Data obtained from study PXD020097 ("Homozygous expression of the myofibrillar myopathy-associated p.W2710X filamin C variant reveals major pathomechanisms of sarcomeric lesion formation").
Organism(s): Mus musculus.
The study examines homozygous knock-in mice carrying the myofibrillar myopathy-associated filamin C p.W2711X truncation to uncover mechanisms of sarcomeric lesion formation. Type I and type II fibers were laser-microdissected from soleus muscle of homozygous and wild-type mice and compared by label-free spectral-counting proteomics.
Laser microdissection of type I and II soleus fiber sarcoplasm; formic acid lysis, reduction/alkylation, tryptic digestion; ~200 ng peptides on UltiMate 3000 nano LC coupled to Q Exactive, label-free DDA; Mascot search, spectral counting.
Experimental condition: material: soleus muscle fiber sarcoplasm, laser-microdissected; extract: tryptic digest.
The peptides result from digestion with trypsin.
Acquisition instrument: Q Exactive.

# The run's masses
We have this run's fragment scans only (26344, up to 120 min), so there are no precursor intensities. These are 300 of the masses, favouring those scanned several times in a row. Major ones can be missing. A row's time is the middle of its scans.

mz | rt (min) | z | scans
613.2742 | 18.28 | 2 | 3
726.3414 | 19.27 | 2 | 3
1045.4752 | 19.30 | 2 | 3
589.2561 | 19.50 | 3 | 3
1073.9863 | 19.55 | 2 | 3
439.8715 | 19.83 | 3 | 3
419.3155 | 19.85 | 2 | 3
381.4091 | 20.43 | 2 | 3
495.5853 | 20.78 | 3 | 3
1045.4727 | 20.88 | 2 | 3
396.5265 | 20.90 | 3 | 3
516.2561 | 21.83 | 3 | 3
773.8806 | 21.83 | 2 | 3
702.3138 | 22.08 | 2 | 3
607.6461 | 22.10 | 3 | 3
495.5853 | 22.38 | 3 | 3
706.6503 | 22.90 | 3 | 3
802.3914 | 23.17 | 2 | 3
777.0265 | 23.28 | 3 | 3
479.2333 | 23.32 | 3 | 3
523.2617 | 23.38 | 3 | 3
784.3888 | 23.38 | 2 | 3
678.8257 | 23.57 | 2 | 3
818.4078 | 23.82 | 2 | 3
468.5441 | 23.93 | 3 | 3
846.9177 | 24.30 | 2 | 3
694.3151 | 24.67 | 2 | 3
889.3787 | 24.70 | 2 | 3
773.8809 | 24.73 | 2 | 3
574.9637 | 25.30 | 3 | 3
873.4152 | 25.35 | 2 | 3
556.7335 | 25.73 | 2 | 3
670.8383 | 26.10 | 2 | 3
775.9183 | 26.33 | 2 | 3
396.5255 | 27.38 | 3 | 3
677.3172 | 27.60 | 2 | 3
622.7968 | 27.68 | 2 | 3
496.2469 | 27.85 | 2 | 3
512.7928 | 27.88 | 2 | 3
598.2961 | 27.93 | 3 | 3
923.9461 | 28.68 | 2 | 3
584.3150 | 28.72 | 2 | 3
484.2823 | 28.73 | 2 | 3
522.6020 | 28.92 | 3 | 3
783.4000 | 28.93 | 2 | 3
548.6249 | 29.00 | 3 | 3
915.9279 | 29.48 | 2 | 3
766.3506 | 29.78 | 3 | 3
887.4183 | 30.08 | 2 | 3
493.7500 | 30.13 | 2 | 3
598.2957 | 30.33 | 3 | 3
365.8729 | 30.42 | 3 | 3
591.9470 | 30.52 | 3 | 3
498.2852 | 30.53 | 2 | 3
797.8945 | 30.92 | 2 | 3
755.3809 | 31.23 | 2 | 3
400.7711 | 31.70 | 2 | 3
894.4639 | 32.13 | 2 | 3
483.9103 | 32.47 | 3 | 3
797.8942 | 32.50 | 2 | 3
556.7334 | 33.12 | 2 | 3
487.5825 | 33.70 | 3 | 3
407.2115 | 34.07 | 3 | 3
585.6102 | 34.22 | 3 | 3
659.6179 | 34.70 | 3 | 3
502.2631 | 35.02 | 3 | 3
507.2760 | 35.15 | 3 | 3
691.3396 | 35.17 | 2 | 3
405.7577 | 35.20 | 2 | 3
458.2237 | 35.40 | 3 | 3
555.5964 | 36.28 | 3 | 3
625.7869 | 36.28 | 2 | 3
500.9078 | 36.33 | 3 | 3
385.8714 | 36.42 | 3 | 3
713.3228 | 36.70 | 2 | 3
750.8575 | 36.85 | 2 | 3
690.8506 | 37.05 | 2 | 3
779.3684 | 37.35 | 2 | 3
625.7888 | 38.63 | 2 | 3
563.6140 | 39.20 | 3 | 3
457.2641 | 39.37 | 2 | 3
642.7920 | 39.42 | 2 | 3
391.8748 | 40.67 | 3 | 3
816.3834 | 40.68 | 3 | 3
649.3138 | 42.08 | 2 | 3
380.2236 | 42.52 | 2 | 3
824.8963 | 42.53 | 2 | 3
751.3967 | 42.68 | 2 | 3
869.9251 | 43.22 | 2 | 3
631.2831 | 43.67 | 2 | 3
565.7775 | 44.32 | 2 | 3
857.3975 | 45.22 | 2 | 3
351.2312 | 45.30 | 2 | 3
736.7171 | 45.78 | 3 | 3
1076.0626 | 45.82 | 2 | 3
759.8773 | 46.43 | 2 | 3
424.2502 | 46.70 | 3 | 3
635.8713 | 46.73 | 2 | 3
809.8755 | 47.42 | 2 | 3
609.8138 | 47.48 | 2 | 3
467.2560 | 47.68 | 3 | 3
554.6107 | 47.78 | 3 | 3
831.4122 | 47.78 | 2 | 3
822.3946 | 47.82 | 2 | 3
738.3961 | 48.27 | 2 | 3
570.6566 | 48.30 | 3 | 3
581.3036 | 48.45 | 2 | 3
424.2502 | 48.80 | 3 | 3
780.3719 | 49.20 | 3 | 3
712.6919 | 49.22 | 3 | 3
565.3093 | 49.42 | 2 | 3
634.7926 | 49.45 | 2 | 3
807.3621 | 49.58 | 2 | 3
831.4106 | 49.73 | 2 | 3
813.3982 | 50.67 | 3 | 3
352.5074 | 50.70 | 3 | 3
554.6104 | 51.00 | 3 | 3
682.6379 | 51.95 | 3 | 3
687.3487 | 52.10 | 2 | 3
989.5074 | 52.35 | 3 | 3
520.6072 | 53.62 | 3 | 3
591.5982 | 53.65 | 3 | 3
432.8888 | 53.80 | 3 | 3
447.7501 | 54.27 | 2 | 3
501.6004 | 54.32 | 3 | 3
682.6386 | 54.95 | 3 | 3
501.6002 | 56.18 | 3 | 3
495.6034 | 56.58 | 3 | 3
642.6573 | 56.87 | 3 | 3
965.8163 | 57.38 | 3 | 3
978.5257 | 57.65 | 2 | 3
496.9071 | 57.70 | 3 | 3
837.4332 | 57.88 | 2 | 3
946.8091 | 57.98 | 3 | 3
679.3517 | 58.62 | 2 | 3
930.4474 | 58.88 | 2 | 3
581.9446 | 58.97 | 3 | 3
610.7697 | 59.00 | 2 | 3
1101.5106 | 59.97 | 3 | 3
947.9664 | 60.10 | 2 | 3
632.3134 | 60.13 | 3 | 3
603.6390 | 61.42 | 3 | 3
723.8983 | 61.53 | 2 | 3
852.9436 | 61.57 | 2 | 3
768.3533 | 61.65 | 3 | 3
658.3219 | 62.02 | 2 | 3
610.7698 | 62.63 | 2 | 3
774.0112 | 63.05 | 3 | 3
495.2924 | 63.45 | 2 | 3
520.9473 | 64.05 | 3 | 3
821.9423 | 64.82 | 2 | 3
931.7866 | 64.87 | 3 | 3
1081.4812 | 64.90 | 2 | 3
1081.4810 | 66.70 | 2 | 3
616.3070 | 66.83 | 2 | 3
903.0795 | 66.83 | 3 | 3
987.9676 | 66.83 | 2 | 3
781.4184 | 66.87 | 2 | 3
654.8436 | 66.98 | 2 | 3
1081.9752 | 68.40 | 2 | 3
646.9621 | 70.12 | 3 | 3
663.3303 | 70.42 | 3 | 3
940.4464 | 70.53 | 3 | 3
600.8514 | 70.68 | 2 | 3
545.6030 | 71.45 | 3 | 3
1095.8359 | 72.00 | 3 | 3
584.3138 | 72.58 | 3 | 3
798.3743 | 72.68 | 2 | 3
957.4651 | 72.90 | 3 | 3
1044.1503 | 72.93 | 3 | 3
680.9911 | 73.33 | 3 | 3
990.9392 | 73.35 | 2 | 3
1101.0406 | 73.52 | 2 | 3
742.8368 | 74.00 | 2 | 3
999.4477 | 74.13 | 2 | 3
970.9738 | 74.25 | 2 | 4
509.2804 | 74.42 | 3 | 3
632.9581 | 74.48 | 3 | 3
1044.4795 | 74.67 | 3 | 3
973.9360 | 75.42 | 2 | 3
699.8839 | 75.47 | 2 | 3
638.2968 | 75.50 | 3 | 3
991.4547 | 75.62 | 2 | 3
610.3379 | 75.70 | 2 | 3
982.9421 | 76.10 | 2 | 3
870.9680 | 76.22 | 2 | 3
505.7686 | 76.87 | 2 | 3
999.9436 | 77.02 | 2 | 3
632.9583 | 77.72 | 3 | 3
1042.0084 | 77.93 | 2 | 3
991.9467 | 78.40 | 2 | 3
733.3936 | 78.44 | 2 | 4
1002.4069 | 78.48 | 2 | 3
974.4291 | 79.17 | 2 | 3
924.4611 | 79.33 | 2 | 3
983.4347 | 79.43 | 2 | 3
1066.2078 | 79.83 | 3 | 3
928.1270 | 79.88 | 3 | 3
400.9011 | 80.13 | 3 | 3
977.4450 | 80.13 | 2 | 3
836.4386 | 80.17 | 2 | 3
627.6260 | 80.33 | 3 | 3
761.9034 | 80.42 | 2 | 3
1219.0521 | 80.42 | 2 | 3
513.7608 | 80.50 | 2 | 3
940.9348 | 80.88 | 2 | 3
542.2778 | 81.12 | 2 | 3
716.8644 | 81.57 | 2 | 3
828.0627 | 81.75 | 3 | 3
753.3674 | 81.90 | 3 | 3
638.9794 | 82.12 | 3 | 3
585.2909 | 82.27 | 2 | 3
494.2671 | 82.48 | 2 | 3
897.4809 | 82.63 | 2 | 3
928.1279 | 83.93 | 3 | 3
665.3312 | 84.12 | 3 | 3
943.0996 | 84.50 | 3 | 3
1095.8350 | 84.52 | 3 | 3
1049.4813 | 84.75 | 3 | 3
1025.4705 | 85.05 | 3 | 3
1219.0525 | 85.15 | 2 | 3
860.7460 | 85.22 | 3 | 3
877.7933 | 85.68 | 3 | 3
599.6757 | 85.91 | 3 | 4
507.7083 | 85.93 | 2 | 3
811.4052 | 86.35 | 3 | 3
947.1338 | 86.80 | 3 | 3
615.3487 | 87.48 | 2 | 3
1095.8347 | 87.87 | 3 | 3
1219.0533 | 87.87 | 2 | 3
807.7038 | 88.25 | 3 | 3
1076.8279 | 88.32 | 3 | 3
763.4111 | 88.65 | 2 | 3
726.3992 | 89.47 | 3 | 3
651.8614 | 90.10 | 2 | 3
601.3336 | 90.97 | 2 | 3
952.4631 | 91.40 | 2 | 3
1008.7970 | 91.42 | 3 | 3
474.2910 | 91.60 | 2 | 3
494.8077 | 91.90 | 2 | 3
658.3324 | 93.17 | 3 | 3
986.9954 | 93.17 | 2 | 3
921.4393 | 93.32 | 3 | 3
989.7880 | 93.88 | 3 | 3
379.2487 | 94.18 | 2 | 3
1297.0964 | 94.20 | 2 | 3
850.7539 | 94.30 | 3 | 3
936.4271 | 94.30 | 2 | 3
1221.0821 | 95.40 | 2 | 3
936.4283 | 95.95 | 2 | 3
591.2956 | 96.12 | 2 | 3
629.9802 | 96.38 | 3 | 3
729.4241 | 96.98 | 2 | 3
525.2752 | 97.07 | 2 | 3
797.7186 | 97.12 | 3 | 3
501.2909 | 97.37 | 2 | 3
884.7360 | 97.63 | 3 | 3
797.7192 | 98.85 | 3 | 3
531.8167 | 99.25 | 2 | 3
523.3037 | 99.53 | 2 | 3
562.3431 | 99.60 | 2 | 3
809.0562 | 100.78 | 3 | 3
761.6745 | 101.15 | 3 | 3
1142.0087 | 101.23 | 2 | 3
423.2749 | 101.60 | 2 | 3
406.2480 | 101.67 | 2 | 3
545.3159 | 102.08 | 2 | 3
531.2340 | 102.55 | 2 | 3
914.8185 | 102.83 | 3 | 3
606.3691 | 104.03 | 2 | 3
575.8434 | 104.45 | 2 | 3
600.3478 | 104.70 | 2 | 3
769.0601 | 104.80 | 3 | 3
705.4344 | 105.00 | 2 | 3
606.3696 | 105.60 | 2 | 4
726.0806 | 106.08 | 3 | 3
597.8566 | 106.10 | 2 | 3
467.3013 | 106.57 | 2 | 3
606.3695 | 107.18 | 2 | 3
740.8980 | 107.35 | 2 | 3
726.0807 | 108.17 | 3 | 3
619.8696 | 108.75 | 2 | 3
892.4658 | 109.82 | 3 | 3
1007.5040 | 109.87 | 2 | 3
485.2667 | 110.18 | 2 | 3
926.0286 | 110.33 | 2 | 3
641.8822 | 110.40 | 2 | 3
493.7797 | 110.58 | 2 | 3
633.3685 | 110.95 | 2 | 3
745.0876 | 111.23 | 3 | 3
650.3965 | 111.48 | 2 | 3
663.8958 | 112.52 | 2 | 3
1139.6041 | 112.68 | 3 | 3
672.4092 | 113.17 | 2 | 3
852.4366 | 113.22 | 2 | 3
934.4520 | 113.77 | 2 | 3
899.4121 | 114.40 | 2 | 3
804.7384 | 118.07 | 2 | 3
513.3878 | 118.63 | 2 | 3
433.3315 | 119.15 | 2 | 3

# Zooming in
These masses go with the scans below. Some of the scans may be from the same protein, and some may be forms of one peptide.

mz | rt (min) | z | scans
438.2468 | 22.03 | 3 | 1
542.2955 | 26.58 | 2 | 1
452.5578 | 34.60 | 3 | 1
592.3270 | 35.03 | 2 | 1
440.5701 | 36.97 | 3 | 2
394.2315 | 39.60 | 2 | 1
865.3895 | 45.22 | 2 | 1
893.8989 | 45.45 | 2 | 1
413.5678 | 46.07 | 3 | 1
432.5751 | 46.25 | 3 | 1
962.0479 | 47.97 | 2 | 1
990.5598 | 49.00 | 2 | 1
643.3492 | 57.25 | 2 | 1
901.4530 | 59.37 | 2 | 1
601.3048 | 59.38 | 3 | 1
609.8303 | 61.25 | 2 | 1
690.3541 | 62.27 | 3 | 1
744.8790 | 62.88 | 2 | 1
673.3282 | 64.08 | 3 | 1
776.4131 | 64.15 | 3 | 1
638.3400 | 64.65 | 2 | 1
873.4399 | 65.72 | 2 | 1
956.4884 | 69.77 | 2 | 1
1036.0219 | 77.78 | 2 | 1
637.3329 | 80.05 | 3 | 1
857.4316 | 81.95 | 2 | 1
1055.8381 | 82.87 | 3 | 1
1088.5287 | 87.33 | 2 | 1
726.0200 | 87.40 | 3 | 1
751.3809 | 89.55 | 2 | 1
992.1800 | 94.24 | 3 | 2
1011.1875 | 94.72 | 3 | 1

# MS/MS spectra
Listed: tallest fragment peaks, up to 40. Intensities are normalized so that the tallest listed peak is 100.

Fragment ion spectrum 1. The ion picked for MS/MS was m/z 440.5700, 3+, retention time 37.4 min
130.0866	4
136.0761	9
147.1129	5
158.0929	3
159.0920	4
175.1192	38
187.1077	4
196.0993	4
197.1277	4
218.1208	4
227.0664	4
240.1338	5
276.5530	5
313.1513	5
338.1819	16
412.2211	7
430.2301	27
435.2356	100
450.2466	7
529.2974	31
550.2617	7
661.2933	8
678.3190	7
Proposed peptides:
#1 SDKVVIQDPYR [confident, 99%]
Protein: Titin (Ttn, A2ASS6)
Peak assignments: immonium Y = 136.0761; y1-NH3 = 158.0929; y1 = 175.1192; y3^2 = 218.1208; b3-H2O = 313.1513; y2 = 338.1819; b4-H2O = 412.2211; b4 = 430.2301; y3 = 435.2356; b5 = 529.2974; y4 = 550.2617; y5-NH3 = 661.2933; y5 = 678.3190

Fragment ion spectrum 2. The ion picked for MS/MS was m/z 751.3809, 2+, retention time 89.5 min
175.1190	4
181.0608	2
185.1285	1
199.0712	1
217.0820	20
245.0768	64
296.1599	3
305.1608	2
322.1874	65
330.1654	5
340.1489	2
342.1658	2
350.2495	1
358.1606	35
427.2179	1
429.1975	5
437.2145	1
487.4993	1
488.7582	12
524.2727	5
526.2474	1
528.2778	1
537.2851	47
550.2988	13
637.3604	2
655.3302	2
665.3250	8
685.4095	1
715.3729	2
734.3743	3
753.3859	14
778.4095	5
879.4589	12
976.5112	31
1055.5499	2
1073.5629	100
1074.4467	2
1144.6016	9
Proposed peptides:
#1 DELAPPTLDLDFR [confident, 99%]
Protein: Titin (Ttn, A2ASS6)
Peak assignments: y1 = 175.1190; internal LA = 185.1285; a2 = 217.0820; b2 = 245.0768; internal PPT = 296.1599; y2-NH3 = 305.1608; y2 = 322.1874; a3 = 330.1654; b3-H2O = 340.1489; b3 = 358.1606; internal PTLD = 427.2179; b4 = 429.1975; y3 = 437.2145; y8^2 = 488.7582; internal PPTLD = 524.2727; b5 = 526.2474; y9-H2O^2 = 528.2778; y9^2 = 537.2851; y4 = 550.2988; internal PPTLDL = 637.3604; internal PTLDLD = 655.3302; y5 = 665.3250; y6 = 778.4095; y7 = 879.4589; y8 = 976.5112; y9-H2O = 1055.5499; y9 = 1073.5629; y10 = 1144.6016

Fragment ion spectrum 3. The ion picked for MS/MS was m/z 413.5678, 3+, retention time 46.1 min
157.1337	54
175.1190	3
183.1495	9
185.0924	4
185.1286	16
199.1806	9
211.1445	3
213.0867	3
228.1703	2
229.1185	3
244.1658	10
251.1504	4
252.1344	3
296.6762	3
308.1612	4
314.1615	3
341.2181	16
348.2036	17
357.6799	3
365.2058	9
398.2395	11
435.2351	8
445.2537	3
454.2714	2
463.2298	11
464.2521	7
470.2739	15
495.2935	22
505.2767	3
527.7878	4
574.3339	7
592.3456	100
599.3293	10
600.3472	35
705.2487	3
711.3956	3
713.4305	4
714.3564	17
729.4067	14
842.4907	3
Proposed peptides:
#1 ALDPLHPPGPPK [confident, 99%]
Protein: Titin (Ttn, A2ASS6)
Peak assignments: a2 = 157.1337; internal PL-CO = 183.1495; internal DP-CO = 185.0924; b2 = 185.1286; internal PL = 211.1445; internal DP = 213.0867; internal LD = 229.1185; y2 = 244.1658; internal LH = 251.1504; internal PPG = 252.1344; y6^2 = 296.6762; y3 = 341.2181; internal PLH = 348.2036; y7^2 = 365.2058; y4 = 398.2395; internal PLHP = 445.2537; internal DPLH = 463.2298; y9^2 = 470.2739; y5 = 495.2935; y10^2 = 527.7878; y6 = 592.3456; internal PLHPPG = 599.3293; y7 = 729.4067; y8 = 842.4907

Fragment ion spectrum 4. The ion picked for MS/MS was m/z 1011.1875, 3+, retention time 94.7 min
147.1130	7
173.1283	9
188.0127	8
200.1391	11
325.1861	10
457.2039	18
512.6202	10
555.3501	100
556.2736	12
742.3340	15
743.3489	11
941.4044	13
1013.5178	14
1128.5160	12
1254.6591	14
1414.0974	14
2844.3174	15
Proposed peptides:
#1 (+57.02)-AVNDVGESEPSLPLNVVIQDDEVPPTIK [possible, 40%]
#2 other [possible, 60%]
Protein: Titin (Ttn, A2ASS6), if the peptide is right
Peak assignments: y1 = 147.1130; a2 = 200.1391; internal PLN = 325.1861; b4 = 457.2039; y5 = 555.3501; b5 = 556.2736; b7 = 742.3340; y9 = 1013.5178; y11 = 1254.6591

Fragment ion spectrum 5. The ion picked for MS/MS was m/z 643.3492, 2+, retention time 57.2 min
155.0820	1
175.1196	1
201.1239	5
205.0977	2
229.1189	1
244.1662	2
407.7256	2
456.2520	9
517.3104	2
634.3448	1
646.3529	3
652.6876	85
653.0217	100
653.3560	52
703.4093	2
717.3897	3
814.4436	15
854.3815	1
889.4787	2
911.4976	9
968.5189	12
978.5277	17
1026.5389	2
Proposed peptides:
#1 FGIGPPAETIQR [confident, 99%]
Protein: Titin (Ttn, A2ASS6)
Peak assignments: y1 = 175.1196; b2 = 205.0977; y7^2 = 407.7256; y8^2 = 456.2520; y4 = 517.3104; prec-H2O^2 = 634.3448; y5 = 646.3529; y6 = 717.3897; y7 = 814.4436; y8 = 911.4976; y9 = 968.5189

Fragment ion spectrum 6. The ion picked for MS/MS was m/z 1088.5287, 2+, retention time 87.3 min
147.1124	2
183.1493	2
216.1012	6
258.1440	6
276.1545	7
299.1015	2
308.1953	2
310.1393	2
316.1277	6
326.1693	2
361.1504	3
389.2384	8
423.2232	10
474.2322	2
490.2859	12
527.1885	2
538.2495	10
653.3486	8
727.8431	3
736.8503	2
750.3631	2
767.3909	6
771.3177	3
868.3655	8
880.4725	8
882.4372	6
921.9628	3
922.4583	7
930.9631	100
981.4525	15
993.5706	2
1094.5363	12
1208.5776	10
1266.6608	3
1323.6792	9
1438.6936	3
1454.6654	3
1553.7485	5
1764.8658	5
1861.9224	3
Proposed peptides:
#1 WEPPLDDGGSEIINYTLEK [confident, 99%]
Protein: Titin (Ttn, A2ASS6)
Peak assignments: y1 = 147.1124; y2-H2O = 258.1440; y2 = 276.1545; internal PPL = 308.1953; b2 = 316.1277; internal PLD = 326.1693; y3 = 389.2384; internal PPLD = 423.2232; y4 = 490.2859; internal PPLDD = 538.2495; y5 = 653.3486; y6-NH3 = 750.3631; y6 = 767.3909; y7 = 880.4725; y16^2 = 882.4372; y17-H2O^2 = 921.9628; y17^2 = 930.9631; y11 = 1266.6608; y12 = 1323.6792; y13 = 1438.6936

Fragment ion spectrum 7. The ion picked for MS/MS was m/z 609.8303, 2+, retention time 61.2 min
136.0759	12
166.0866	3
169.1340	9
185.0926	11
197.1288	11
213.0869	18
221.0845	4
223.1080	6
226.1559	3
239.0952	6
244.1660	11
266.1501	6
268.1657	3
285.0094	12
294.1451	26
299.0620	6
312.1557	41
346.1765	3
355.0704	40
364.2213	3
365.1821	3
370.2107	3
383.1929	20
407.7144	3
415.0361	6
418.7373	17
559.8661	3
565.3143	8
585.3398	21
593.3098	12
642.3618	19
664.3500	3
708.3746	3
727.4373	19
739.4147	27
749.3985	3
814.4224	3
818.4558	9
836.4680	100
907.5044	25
Proposed peptides:
#1 DPVAPPGPPFPK [confident, 99%]
Protein: Titin (Ttn, A2ASS6)
Peak assignments: internal PV-CO = 169.1340; a2 = 185.0926; internal PV = 197.1288; b2 = 213.0869; y2-H2O = 226.1559; y2 = 244.1660; internal APP = 266.1501; internal PVA = 268.1657; b3-H2O = 294.1451; b3 = 312.1557; b4-H2O = 365.1821; y7^2 = 370.2107; b4 = 383.1929; y8^2 = 418.7373; y5 = 585.3398; internal PPGPPF = 593.3098; y6 = 642.3618; y7 = 739.4147; y8 = 836.4680; y9 = 907.5044

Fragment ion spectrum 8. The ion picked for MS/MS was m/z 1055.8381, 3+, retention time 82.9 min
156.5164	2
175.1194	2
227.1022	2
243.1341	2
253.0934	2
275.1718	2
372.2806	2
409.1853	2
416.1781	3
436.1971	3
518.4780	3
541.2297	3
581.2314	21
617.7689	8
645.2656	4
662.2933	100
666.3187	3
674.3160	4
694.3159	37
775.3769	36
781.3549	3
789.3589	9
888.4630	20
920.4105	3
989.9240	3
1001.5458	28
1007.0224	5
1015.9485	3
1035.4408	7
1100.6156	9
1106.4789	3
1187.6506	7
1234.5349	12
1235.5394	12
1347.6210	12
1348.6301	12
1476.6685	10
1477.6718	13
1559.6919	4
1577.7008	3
Proposed peptides:
#1 DGVHD(+57.02)IPEDAQLETAENSSVIIIPEC(+57.02)TR [possible, 55%]
#2 DGVH(+57.02)DIPEDAQLETAENSSVIIIPEC(+57.02)TR [unlikely, 25%]
#3 other [unlikely, 20%]
The fragments leave the site open.
Protein: Titin (Ttn, A2ASS6), if the peptide is right
Peak assignments, taking the likeliest candidate: y1 = 175.1194; internal PE = 227.1022; internal LE = 243.1341; b4 = 409.1853; internal TAEN = 416.1781; y3 = 436.1971; internal PEDAQ = 541.2297; b5 = 581.2314; b11^2 = 617.7689; y5-NH3 = 645.2656; y5 = 662.2933; a6 = 666.3187; b12^2 = 674.3160; b6 = 694.3159; y6 = 775.3769; b14^2 = 789.3589; y7 = 888.4630; b8 = 920.4105; y8 = 1001.5458; b9 = 1035.4408; y9 = 1100.6156; b10 = 1106.4789; y10 = 1187.6506; b11 = 1234.5349; b11+i = 1235.5394; b12 = 1347.6210; b12+i = 1348.6301; b13 = 1476.6685; b13+i = 1477.6718; b14-H2O = 1559.6919; b14 = 1577.7008

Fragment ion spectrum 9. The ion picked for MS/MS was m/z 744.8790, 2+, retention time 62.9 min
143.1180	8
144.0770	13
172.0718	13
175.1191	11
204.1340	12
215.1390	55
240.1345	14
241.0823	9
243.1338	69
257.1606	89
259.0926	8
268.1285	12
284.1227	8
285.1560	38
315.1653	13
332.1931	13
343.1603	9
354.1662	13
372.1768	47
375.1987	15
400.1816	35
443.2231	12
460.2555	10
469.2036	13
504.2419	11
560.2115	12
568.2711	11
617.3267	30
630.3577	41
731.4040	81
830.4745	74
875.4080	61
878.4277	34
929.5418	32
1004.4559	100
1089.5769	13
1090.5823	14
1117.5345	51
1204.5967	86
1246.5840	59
Proposed peptides:
#1 (+57.02)-NLDC(+57.02)VVTGLQQGK [likely, 75%]
#2 other [unlikely, 25%]
Protein: Titin (Ttn, A2ASS6), if the peptide is right
Peak assignments: a1 = 144.0770; b1 = 172.0718; y2 = 204.1340; a2 = 257.1606; b2-NH3 = 268.1285; b2 = 285.1560; y3-NH3 = 315.1653; y3 = 332.1931; b3 = 400.1816; y4-NH3 = 443.2231; y4 = 460.2555; b4 = 560.2115; y6 = 630.3577; y7 = 731.4040; y8 = 830.4745; y9 = 929.5418; y10 = 1089.5769; y10+i = 1090.5823; y11 = 1204.5967

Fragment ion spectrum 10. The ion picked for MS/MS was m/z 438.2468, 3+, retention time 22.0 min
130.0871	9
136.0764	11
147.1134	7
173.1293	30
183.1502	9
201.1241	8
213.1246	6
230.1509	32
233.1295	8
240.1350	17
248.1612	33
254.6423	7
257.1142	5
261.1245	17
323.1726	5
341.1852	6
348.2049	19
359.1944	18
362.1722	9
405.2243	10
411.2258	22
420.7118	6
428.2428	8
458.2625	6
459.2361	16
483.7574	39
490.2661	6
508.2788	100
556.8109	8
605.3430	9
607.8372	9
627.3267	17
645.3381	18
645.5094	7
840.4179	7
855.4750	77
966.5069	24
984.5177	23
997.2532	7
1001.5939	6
Proposed peptides:
#1 VTKEPIHPYTK [confident, 99%]
Protein: Titin (Ttn, A2ASS6)
Peak assignments: y1-NH3 = 130.0871; immonium Y = 136.0764; y1 = 147.1134; a2 = 173.1293; b2 = 201.1241; y2-H2O = 230.1509; internal PY-CO = 233.1295; y2 = 248.1612; y4^2 = 254.6423; internal PY = 261.1245; y5^2 = 323.1726; internal TKE-H2O = 341.1852; internal PIH = 348.2049; internal TKE = 359.1944; internal PYT = 362.1722; y10^3 = 405.2243; y3 = 411.2258; y7^2 = 428.2428; b4 = 458.2625; y8-H2O^2 = 483.7574; y4-H2O = 490.2661; y4 = 508.2788; y9^2 = 556.8109; y5-H2O = 627.3267; y5 = 645.3381; y7 = 855.4750; y8-H2O = 966.5069; y8 = 984.5177

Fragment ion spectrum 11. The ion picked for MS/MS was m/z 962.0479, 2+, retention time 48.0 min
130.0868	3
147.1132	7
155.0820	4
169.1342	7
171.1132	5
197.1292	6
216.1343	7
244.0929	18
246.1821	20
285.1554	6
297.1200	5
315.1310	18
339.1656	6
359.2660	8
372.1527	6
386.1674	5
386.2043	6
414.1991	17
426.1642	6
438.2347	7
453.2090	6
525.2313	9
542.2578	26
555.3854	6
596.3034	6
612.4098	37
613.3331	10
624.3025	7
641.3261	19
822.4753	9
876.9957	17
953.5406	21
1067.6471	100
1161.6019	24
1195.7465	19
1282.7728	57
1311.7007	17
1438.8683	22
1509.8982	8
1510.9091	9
Proposed peptides:
#1 AVNEAGVSKPSATVGPVIVK [confident, 99%]
Protein: Titin (Ttn, A2ASS6)
Peak assignments: y1-NH3 = 130.0868; y1 = 147.1132; internal GP = 155.0820; internal PV-CO = 169.1342; b2 = 171.1132; internal PV = 197.1292; internal SK = 216.1343; internal NE = 244.0929; y2 = 246.1821; b3 = 285.1554; internal NEA-H2O = 297.1200; internal NEA = 315.1310; y3 = 359.2660; internal NEAG = 372.1527; a4 = 386.2043; b4 = 414.1991; b6-NH3 = 525.2313; b6 = 542.2578; y5 = 555.3854; y6 = 612.4098; a7 = 613.3331; b7-NH3 = 624.3025; b7 = 641.3261; y18^2 = 876.9957; prec-NH3^2 = 953.5406; y11 = 1067.6471; y12 = 1195.7465; y13 = 1282.7728; b14 = 1311.7007; y15 = 1438.8683; y16 = 1509.8982; y16+i = 1510.9091

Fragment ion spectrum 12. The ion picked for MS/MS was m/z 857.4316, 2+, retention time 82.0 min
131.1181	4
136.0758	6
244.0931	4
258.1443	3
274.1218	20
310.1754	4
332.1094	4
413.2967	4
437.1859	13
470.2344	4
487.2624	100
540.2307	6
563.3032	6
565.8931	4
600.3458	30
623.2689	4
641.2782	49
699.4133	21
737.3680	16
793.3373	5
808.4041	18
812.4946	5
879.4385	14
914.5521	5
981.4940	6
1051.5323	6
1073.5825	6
Proposed peptides:
#1 (-17.03)-QVVDDTC(+57.02)TLVIPQSR [confident, 99%]
Protein: Titin (Ttn, A2ASS6)
Peak assignments: b3 = 310.1754; internal DDT = 332.1094; y4-NH3 = 470.2344; y4 = 487.2624; b5 = 540.2307; y5 = 600.3458; b6-H2O = 623.2689; b6 = 641.2782; y6 = 699.4133; y7 = 812.4946; y9 = 1073.5825

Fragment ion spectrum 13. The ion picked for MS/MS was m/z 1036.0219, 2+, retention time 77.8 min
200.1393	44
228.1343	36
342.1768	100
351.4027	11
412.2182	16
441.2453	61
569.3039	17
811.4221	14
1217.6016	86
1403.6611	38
Proposed peptides:
#1 (+57.02)-AVNVAGVGEPGEVTDVIEMK [possible, 40%]
#2 other [possible, 60%]
Protein: Titin (Ttn, A2ASS6), if the peptide is right
Peak assignments: a2 = 200.1393; b2 = 228.1343; b3 = 342.1768; b4 = 441.2453; b6 = 569.3039; y11 = 1217.6016; y13 = 1403.6611

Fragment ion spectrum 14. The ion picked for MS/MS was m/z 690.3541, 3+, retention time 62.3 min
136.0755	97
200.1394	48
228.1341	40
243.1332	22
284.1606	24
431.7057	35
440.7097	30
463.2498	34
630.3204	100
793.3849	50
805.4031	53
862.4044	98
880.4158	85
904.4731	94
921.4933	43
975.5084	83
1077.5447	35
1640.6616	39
Proposed peptides:
#1 RSDTGLYSITAVN(+0.98)NLGTASK [possible, 50%]
#2 RSDTGLYSITAVNN(+0.98)LGTASK [unlikely, 35%]
The fragments leave the site open.
Protein: Titin (Ttn, A2ASS6)
Peak assignments, taking the likeliest candidate: immonium Y = 136.0755; internal NL-CO = 200.1394; internal NL = 228.1341; b8-H2O^2 = 431.7057; b8^2 = 440.7097; y5 = 463.2498; b6 = 630.3204; b7 = 793.3849; y8 = 805.4031; b8-H2O = 862.4044; b8 = 880.4158; y9 = 904.4731; y10 = 975.5084

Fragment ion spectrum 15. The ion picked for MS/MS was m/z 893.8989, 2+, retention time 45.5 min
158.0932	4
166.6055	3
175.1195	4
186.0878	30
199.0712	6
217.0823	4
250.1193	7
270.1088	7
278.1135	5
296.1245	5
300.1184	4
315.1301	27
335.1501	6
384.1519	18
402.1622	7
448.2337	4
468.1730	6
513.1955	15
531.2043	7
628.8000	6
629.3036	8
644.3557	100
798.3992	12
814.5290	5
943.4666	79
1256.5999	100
Proposed peptides:
#1 (+57.02)-AGESEPSEPSDPVLC(+57.02)R [likely, 70%]
#2 other [unlikely, 30%]
Protein: Titin (Ttn, A2ASS6), if the peptide is right
Peak assignments: a2 = 158.0932; y1 = 175.1195; b2 = 186.0878; internal ES-H2O = 199.0712; internal ES = 217.0823; internal PSD = 300.1184; b3 = 315.1301; y2 = 335.1501; b4-H2O = 384.1519; b4 = 402.1622; y3 = 448.2337; b5-H2O = 513.1955; b5 = 531.2043; y11^2 = 628.8000; y11^2+i = 629.3036; y5 = 644.3557; y8 = 943.4666; y11 = 1256.5999

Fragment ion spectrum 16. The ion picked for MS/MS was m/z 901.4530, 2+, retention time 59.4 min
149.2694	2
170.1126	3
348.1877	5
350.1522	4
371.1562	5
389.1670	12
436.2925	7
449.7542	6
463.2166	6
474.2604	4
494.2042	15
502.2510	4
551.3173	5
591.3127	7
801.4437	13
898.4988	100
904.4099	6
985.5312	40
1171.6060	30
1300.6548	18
Proposed peptides:
#1 SSVDLEWSPPLKDGGSK [confident, 99%]
Protein: Titin (Ttn, A2ASS6)
Peak assignments: y4 = 348.1877; b4-H2O = 371.1562; b4 = 389.1670; internal PPLK = 436.2925; y9^2 = 449.7542; y5 = 463.2166; b5 = 502.2510; internal PPLKD = 551.3173; y6 = 591.3127; y8 = 801.4437; y9 = 898.4988; b8 = 904.4099; y10 = 985.5312; y11 = 1171.6060; y12 = 1300.6548

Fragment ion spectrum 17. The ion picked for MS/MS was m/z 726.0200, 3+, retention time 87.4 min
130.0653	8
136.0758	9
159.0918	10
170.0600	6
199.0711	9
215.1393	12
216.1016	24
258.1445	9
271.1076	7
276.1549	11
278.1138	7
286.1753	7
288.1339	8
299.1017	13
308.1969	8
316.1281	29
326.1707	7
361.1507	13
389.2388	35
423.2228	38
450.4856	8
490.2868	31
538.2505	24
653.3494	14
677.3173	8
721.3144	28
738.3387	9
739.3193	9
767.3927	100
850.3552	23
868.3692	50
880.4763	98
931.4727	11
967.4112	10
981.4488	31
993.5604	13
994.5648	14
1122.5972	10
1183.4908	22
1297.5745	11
The same neutral mass as scan 6, at another charge and at about the same time. Recurring here: that scan's b2, y2, y3, y4, y5, y6 and y7.
Proposed peptides:
#1 WEPPLDDGGSEIINYTLEK [confident, 99%]
Protein: Titin (Ttn, A2ASS6)
Peak assignments: immonium Y = 136.0758; immonium W = 159.0918; internal TL = 215.1393; y2-H2O = 258.1445; y2 = 276.1549; internal NY = 278.1138; a2 = 288.1339; internal PPL = 308.1969; b2 = 316.1281; internal PLD = 326.1707; y3 = 389.2388; internal PPLD = 423.2228; y4 = 490.2868; internal PPLDD = 538.2505; y5 = 653.3494; b6 = 738.3387; y6 = 767.3927; y7 = 880.4763; b9 = 967.4112; y8 = 993.5604; y8+i = 994.5648; y9 = 1122.5972; b11 = 1183.4908

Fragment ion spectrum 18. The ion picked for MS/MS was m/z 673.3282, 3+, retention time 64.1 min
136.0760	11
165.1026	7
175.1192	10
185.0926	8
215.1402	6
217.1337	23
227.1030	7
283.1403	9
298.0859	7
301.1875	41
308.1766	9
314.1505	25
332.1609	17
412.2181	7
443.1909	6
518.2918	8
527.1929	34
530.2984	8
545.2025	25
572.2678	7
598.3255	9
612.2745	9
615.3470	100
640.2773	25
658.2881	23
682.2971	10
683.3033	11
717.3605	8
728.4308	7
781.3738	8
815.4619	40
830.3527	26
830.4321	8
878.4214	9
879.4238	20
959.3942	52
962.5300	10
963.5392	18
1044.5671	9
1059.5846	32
Proposed peptides:
#1 (+57.02)-KGEAEEEEPFSLPLTER [unlikely, 35%]
#2 K(+57.02)GEAEEEEPFSLPLTER [unlikely, 10%]
#3 KGEAE(+57.02)EEEPFSLPLTER [unlikely, 10%]
#4 KGE(+57.02)AEEEEPFSLPLTER [unlikely, 10%]
#5 other [unlikely, 35%]
The fragments leave the site open.
Protein: Titin (Ttn, A2ASS6), if the peptide is right
Peak assignments, taking the likeliest candidate: y1 = 175.1192; internal LT = 215.1402; internal EP = 227.1030; y5^2 = 308.1766; internal PFS-H2O = 314.1505; internal PFS = 332.1609; y4 = 518.2918; y9^2 = 530.2984; b5 = 572.2678; y5-NH3 = 598.3255; y5 = 615.3470; b6-H2O = 683.3033; y6 = 728.4308; y7 = 815.4619; b7 = 830.3527; y15-H2O^2 = 879.4238; b8 = 959.3942; y8 = 962.5300; y9 = 1059.5846

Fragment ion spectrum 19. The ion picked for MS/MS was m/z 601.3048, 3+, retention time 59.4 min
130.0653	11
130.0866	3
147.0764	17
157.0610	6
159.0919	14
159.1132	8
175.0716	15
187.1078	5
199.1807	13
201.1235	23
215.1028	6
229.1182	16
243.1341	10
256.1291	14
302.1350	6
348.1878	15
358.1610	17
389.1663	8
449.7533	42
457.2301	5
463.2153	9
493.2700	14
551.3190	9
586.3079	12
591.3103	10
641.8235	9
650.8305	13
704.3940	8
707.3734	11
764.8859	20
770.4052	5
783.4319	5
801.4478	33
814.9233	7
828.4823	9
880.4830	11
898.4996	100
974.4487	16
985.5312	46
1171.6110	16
The same neutral mass as scan 16, in a different charge state and at about the same time. The peaks in common include that scan's y4, y5, y6, y8, y9, y9^2, y10 and y11.
Proposed peptides:
#1 SSVDLEWSPPLKDGGSK [confident, 99%]
Protein: Titin (Ttn, A2ASS6)
Peak assignments: y1-NH3 = 130.0866; a2 = 147.0764; b2-H2O = 157.0610; immonium W = 159.0919; internal SV-CO = 159.1132; b2 = 175.0716; internal SV = 187.1078; internal DL-CO = 201.1235; internal VD = 215.1028; internal DL = 229.1182; internal LE = 243.1341; b3-H2O = 256.1291; internal SVD = 302.1350; y4 = 348.1878; internal DLE = 358.1610; b4 = 389.1663; y9^2 = 449.7533; internal VDLE = 457.2301; y5 = 463.2153; y10^2 = 493.2700; internal PPLKD = 551.3190; y11^2 = 586.3079; y6 = 591.3103; y12-H2O^2 = 641.8235; y12^2 = 650.8305; y7 = 704.3940; y13^2 = 707.3734; y14^2 = 764.8859; y8-H2O = 783.4319; y8 = 801.4478; y9-H2O = 880.4830; y9 = 898.4996; y10 = 985.5312; y11 = 1171.6110

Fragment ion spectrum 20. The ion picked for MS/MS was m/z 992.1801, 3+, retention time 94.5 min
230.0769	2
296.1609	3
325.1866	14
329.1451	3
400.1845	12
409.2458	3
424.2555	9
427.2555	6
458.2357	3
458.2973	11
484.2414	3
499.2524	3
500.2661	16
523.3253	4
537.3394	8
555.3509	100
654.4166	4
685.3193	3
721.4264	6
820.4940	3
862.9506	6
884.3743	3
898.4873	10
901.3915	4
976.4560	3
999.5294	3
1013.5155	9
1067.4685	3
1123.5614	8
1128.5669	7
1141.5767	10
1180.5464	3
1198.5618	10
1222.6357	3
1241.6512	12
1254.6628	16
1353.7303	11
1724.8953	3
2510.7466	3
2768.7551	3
Proposed peptides:
#1 AVNDVGESEPSLPLNVVIQDDEVPPTIK [probable, 90%]
Protein: Titin (Ttn, A2ASS6)
Peak assignments: internal ND = 230.0769; internal PPT = 296.1609; internal PLN = 325.1866; internal VND = 329.1451; b4 = 400.1845; internal PPTI = 409.2458; internal PLNV = 424.2555; y4 = 458.2973; b5 = 499.2524; internal PLNVV = 523.3253; y5-H2O = 537.3394; y5 = 555.3509; y6 = 654.4166; b7 = 685.3193; b9-NH3 = 884.3743; y8 = 898.4873; b9 = 901.3915; y9 = 1013.5155; b11-H2O = 1067.4685; y10-H2O = 1123.5614; y10 = 1141.5767; b12-H2O = 1180.5464; b12 = 1198.5618; y11 = 1254.6628; y12 = 1353.7303

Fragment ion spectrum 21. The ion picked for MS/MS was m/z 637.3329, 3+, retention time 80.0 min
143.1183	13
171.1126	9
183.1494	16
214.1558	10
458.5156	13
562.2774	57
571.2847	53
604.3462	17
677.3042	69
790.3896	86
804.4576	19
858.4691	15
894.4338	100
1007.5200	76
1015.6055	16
Proposed peptides:
#1 (+57.02)-DRLEPPELILDANMAR [unlikely, 25%]
#2 DRLE(+57.02)PPELILDANMAR [unlikely, 5%]
#3 other [likely, 70%]
The fragments leave the site open.
Protein: Titin (Ttn, A2ASS6), if the peptide is right
Peak assignments, taking the likeliest candidate: y5 = 562.2774; b4 = 571.2847; y6 = 677.3042; y7 = 790.3896; b7 = 894.4338; b8 = 1007.5200

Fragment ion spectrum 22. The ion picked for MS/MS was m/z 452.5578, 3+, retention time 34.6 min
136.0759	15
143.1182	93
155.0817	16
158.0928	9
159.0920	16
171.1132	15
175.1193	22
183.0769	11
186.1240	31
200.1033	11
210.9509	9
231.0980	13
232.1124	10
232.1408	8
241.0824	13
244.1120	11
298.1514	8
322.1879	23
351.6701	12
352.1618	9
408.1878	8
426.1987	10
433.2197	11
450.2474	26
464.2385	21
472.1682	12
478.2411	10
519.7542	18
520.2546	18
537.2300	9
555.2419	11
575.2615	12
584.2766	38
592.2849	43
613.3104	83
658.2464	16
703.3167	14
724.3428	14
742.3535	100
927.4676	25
Proposed peptides:
#1 GLEEGKEYQFR [confident, 99%]
Protein: Titin (Ttn, A2ASS6)
Peak assignments: immonium Y = 136.0759; a2 = 143.1182; y1-NH3 = 158.0928; b2 = 171.1132; y1 = 175.1193; internal GK = 186.1240; y2 = 322.1879; y3-NH3 = 433.2197; y3 = 450.2474; y7^2 = 464.2385; y8-H2O^2 = 519.7542; y8-H2O^2+i = 520.2546; y9-H2O^2 = 584.2766; y4 = 613.3104; y5-H2O = 724.3428; y5 = 742.3535; y7 = 927.4676

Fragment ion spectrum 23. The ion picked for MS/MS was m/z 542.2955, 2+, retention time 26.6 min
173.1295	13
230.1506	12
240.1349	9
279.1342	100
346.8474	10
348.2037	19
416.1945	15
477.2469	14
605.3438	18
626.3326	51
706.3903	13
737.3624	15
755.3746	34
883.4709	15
Relative to scan 10, this peptide measures about 229.14 Da lighter. Shifted by that mass: scan 10's y4 to 279.1342 (y2 here), y5 to 416.1945 (y3 here), y7 to 626.3326 (y5 here), y8 to 755.3746 (y6 here).
Proposed peptides:
#1 VTKEPIHPY [confident, 99%]
Protein: Titin (Ttn, A2ASS6)
Peak assignments: a2 = 173.1295; internal TK = 230.1506; y2 = 279.1342; internal PIH = 348.2037; y3 = 416.1945; internal EPIH = 477.2469; y5 = 626.3326; y6-H2O = 737.3624; y6 = 755.3746; y7 = 883.4709

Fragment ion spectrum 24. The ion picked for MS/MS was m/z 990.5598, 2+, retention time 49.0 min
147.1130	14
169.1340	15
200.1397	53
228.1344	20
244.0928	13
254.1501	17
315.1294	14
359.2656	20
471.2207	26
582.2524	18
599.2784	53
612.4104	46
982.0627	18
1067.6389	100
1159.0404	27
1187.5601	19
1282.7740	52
Proposed peptides:
#1 (+57.02)-AVNEAGVSKPSATVGPVIVK [unlikely, 35%]
#2 other [likely, 65%]
Protein: Titin (Ttn, A2ASS6), if the peptide is right
Peak assignments: y1 = 147.1130; a2 = 200.1397; b2 = 228.1344; internal NE = 244.0928; internal VGP = 254.1501; internal NEA = 315.1294; y3 = 359.2656; b4 = 471.2207; b6-NH3 = 582.2524; b6 = 599.2784; y6 = 612.4104; y11 = 1067.6389; y13 = 1282.7740

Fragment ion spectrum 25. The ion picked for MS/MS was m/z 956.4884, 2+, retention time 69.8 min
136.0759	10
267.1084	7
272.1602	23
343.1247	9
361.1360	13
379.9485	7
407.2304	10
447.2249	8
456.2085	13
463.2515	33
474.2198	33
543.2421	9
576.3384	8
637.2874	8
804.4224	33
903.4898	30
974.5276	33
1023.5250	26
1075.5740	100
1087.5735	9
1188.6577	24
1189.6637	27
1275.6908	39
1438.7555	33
Proposed peptides:
#1 SDTGLYSITAVNNLGTASK [confident, 99%]
Protein: Titin (Ttn, A2ASS6)
Peak assignments: immonium Y = 136.0759; internal TGL = 272.1602; b4-H2O = 343.1247; b4 = 361.1360; b5-H2O = 456.2085; y5 = 463.2515; b5 = 474.2198; y6 = 576.3384; b6 = 637.2874; y8 = 804.4224; y9 = 903.4898; y10 = 974.5276; y11 = 1075.5740; y12 = 1188.6577; y12+i = 1189.6637; y13 = 1275.6908; y14 = 1438.7555

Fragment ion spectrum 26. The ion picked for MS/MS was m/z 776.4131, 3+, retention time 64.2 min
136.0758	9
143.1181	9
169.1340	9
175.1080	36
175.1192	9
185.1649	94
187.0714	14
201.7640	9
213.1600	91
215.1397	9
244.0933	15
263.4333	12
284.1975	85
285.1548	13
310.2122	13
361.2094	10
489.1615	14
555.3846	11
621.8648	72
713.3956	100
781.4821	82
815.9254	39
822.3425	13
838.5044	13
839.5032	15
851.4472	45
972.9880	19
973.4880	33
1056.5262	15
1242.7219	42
Proposed peptides:
#1 VLAVNEAGESDPAH(+57.02)VPEPVLVK [unlikely, 35%]
#2 other [likely, 65%]
Protein: Titin (Ttn, A2ASS6), if the peptide is right
Peak assignments: a2 = 185.1649; internal GE = 187.0714; b2 = 213.1600; internal NE = 244.0933; b3 = 284.1975; internal AVN = 285.1548; internal PVL = 310.2122; y5 = 555.3846; y11^2 = 621.8648; y7 = 781.4821; y15^2 = 815.9254; y16^2 = 851.4472; y18^2 = 972.9880; y18^2+i = 973.4880; y11 = 1242.7219

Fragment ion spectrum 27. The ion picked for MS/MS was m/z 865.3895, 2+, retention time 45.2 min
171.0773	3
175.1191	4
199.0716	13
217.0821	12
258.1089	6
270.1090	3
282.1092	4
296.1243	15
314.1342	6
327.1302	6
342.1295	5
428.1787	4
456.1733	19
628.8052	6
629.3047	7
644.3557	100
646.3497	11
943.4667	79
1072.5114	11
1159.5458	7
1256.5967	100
Proposed peptides:
#1 AGESEPSEPSDPVLC(+57.02)R [probable, 90%]
Protein: Titin (Ttn, A2ASS6)
Peak assignments: y1 = 175.1191; internal ES-H2O = 199.0716; internal ES = 217.0821; b3 = 258.1089; internal SEP-H2O = 296.1243; internal SEP = 314.1342; b4-H2O = 327.1302; b5-H2O = 456.1733; y11^2 = 628.8052; y11^2+i = 629.3047; y5 = 644.3557; y8 = 943.4667; y9 = 1072.5114; y10 = 1159.5458; y11 = 1256.5967

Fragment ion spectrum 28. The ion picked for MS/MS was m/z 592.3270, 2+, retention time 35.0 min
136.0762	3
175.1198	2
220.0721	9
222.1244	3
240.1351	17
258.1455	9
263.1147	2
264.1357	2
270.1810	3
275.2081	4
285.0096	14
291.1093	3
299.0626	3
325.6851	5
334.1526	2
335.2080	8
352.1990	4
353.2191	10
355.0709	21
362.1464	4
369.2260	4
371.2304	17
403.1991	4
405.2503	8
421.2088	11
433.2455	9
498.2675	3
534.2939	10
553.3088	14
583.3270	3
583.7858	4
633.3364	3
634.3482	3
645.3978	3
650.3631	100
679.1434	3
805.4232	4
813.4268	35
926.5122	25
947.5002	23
Proposed peptides:
#1 EKLYPPSPPR [confident, 99%]
Protein: Titin (Ttn, A2ASS6)
Peak assignments: immonium Y = 136.0762; y1 = 175.1198; b2-H2O = 240.1351; b2 = 258.1455; y6^2 = 325.6851; y3-NH3 = 352.1990; b3-H2O = 353.2191; y3 = 369.2260; b3 = 371.2304; internal KLY = 405.2503; b4 = 534.2939; y5 = 553.3088; prec-H2O^2 = 583.3270; y6-NH3 = 633.3364; y6 = 650.3631; y7 = 813.4268; y8 = 926.5122

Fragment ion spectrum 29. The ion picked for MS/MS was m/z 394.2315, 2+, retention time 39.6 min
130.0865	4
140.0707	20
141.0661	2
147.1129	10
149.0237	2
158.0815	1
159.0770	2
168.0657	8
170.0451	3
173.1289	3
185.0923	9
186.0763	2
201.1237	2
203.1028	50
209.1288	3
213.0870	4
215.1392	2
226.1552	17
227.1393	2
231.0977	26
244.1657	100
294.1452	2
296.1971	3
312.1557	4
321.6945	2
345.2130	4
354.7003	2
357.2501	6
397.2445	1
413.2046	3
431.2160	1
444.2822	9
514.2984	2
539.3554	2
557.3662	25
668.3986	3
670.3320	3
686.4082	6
Proposed peptides:
#1 TELSIPK [confident, 99%]
Protein: Titin (Ttn, A2ASS6)
Peak assignments: y1-NH3 = 130.0865; y1 = 147.1129; internal LS-CO = 173.1289; internal LS = 201.1237; a2 = 203.1028; b2-H2O = 213.0870; y2-H2O = 226.1552; y2-NH3 = 227.1393; b2 = 231.0977; y2 = 244.1657; y3 = 357.2501; b4-H2O = 413.2046; b4 = 431.2160; y4 = 444.2822; y5-H2O = 539.3554; y5 = 557.3662; y6-H2O = 668.3986; y6 = 686.4082

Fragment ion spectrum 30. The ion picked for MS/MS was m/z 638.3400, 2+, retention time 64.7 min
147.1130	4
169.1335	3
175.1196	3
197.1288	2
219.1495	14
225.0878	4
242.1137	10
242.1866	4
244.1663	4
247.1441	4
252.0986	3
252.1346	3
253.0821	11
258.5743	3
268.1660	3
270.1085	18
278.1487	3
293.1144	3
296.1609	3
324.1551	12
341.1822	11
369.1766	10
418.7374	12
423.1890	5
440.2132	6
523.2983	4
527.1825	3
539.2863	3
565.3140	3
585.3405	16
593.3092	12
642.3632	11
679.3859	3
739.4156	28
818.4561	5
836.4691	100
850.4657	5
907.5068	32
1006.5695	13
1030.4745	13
Proposed peptides:
#1 (+57.02)-DPVAPPGPPFPK [possible, 45%]
#2 D(+57.02)PVAPPGPPFPK [unlikely, 20%]
#3 other [unlikely, 35%]
The fragments leave the site open.
Protein: Titin (Ttn, A2ASS6), if the peptide is right
Peak assignments, taking the likeliest candidate: y1 = 147.1130; internal PV-CO = 169.1335; internal PV = 197.1288; a2 = 242.1137; y2 = 244.1663; b2-H2O = 252.0986; internal PPG = 252.1346; internal PVA = 268.1660; b2 = 270.1085; a3 = 341.1822; b3 = 369.1766; y8^2 = 418.7374; b4 = 440.2132; y5 = 585.3405; internal PPGPPF = 593.3092; y6 = 642.3632; y7 = 739.4156; y8 = 836.4691; y9 = 907.5068; y10 = 1006.5695

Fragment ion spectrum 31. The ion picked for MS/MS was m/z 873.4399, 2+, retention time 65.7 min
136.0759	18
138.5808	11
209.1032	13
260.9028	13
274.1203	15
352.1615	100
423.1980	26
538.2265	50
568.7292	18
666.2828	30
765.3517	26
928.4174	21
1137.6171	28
Proposed peptides:
#1 (+27.99)-SVHADAGVYTITLENK [possible, 40%]
#2 other [possible, 60%]
Protein: Titin (Ttn, A2ASS6), if the peptide is right
Peak assignments: immonium Y = 136.0759; internal HA = 209.1032; b3 = 352.1615; b4 = 423.1980; b5 = 538.2265; b7 = 666.2828; b8 = 765.3517; b9 = 928.4174; y10 = 1137.6171

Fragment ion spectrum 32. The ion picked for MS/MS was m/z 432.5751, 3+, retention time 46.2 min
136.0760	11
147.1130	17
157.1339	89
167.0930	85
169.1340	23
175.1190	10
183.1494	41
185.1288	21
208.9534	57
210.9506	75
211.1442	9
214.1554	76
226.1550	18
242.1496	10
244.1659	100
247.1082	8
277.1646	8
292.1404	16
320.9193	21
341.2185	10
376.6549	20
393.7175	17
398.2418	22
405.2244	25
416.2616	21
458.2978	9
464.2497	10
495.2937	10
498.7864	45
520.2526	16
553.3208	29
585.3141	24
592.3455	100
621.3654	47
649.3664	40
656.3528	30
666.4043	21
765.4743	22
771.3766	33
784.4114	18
Compared with scan 3, this peptide measures about 57.02 Da heavier. Recurring here: that scan's b2, y2, y3, y4, y5 and y6. Shifted by that mass, divided by the ion's charge: that scan's y7^2 to 393.7175, y9^2 to 498.7864.
Proposed peptides:
#1 ALDPLH(+57.02)PPGPPK [likely, 75%]
#2 other [unlikely, 25%]
Protein: Titin (Ttn, A2ASS6), if the peptide is right
Peak assignments: y1 = 147.1130; a2 = 157.1339; b2 = 185.1288; y2-H2O = 226.1550; y2 = 244.1659; y3 = 341.2185; y7^2 = 393.7175; y4 = 398.2418; internal PLH(+57.02) = 405.2244; y5 = 495.2937; y9^2 = 498.7864; internal DPLH(+57.02) = 520.2526; y6 = 592.3455; internal PLH(+57.02)PPG = 656.3528

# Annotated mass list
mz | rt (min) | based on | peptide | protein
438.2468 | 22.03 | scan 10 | VTKEPIHPYTK | Ttn
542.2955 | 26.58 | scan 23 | VTKEPIHPY | Ttn
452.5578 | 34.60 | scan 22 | GLEEGKEYQFR | Ttn
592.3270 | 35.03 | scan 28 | EKLYPPSPPR | Ttn
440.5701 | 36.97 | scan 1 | SDKVVIQDPYR | Ttn
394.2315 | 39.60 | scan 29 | TELSIPK | Ttn
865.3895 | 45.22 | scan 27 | AGESEPSEPSDPVLC(+57.02)R | Ttn
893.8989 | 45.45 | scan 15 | (+57.02)-AGESEPSEPSDPVLC(+57.02)R (uncertain) | Ttn, if the peptide is right
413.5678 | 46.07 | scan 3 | ALDPLHPPGPPK | Ttn
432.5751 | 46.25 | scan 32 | ALDPLH(+57.02)PPGPPK (uncertain) | Ttn, if the peptide is right
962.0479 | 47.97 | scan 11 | AVNEAGVSKPSATVGPVIVK | Ttn
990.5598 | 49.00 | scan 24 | (+57.02)-AVNEAGVSKPSATVGPVIVK (only a guess) | Ttn, if the peptide is right
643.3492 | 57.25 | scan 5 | FGIGPPAETIQR | Ttn
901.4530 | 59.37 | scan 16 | SSVDLEWSPPLKDGGSK | Ttn
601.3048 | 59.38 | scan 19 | SSVDLEWSPPLKDGGSK | Ttn
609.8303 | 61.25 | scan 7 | DPVAPPGPPFPK | Ttn
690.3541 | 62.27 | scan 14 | RSDTGLYSITAVN(+0.98)NLGTASK (site uncertain) | Ttn
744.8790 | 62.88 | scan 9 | (+57.02)-NLDC(+57.02)VVTGLQQGK (uncertain) | Ttn, if the peptide is right
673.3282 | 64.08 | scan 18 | (+57.02)-KGEAEEEEPFSLPLTER (only a guess) | Ttn, if the peptide is right
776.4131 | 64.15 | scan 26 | VLAVNEAGESDPAH(+57.02)VPEPVLVK (only a guess) | Ttn, if the peptide is right
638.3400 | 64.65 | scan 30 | (+57.02)-DPVAPPGPPFPK (only a guess) | Ttn, if the peptide is right
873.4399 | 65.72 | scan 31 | (+27.99)-SVHADAGVYTITLENK (only a guess) | Ttn, if the peptide is right
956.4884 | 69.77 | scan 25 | SDTGLYSITAVNNLGTASK | Ttn
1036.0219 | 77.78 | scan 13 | (+57.02)-AVNVAGVGEPGEVTDVIEMK (only a guess) | Ttn, if the peptide is right
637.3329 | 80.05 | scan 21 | (+57.02)-DRLEPPELILDANMAR (only a guess) | Ttn, if the peptide is right
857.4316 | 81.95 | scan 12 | (-17.03)-QVVDDTC(+57.02)TLVIPQSR | Ttn
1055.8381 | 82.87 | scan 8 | DGVHD(+57.02)IPEDAQLETAENSSVIIIPEC(+57.02)TR (uncertain) | Ttn, if the peptide is right
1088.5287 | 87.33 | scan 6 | WEPPLDDGGSEIINYTLEK | Ttn
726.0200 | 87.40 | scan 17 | WEPPLDDGGSEIINYTLEK | Ttn
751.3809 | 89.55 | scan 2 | DELAPPTLDLDFR | Ttn
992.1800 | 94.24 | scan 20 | AVNDVGESEPSLPLNVVIQDDEVPPTIK | Ttn
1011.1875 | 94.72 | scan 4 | (+57.02)-AVNDVGESEPSLPLNVVIQDDEVPPTIK (only a guess) | Ttn, if the peptide is right

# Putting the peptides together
- Scans 1, 2, 3, 5, 6, 7, 10, 11, 12, 14, 16, 17, 19, 20, 22, 23, 25, 27, 28 and 29: 18 peptides of Titin (Ttn, A2ASS6). These scans cover residues 15852-15877, 16432-16442, 16611-16629, 17160-17187, 17249-17255, 17376-17386, 17780-17791, 17882-17901, 17962-17996, 18206-18217, 18224-18240, 18602-18614, 18849-18859 and 19192-19203 of its 35213 residues. Scans 4, 8, 9, 13, 15, 18, 21, 24, 26, 30, 31 and 32 may belong here too.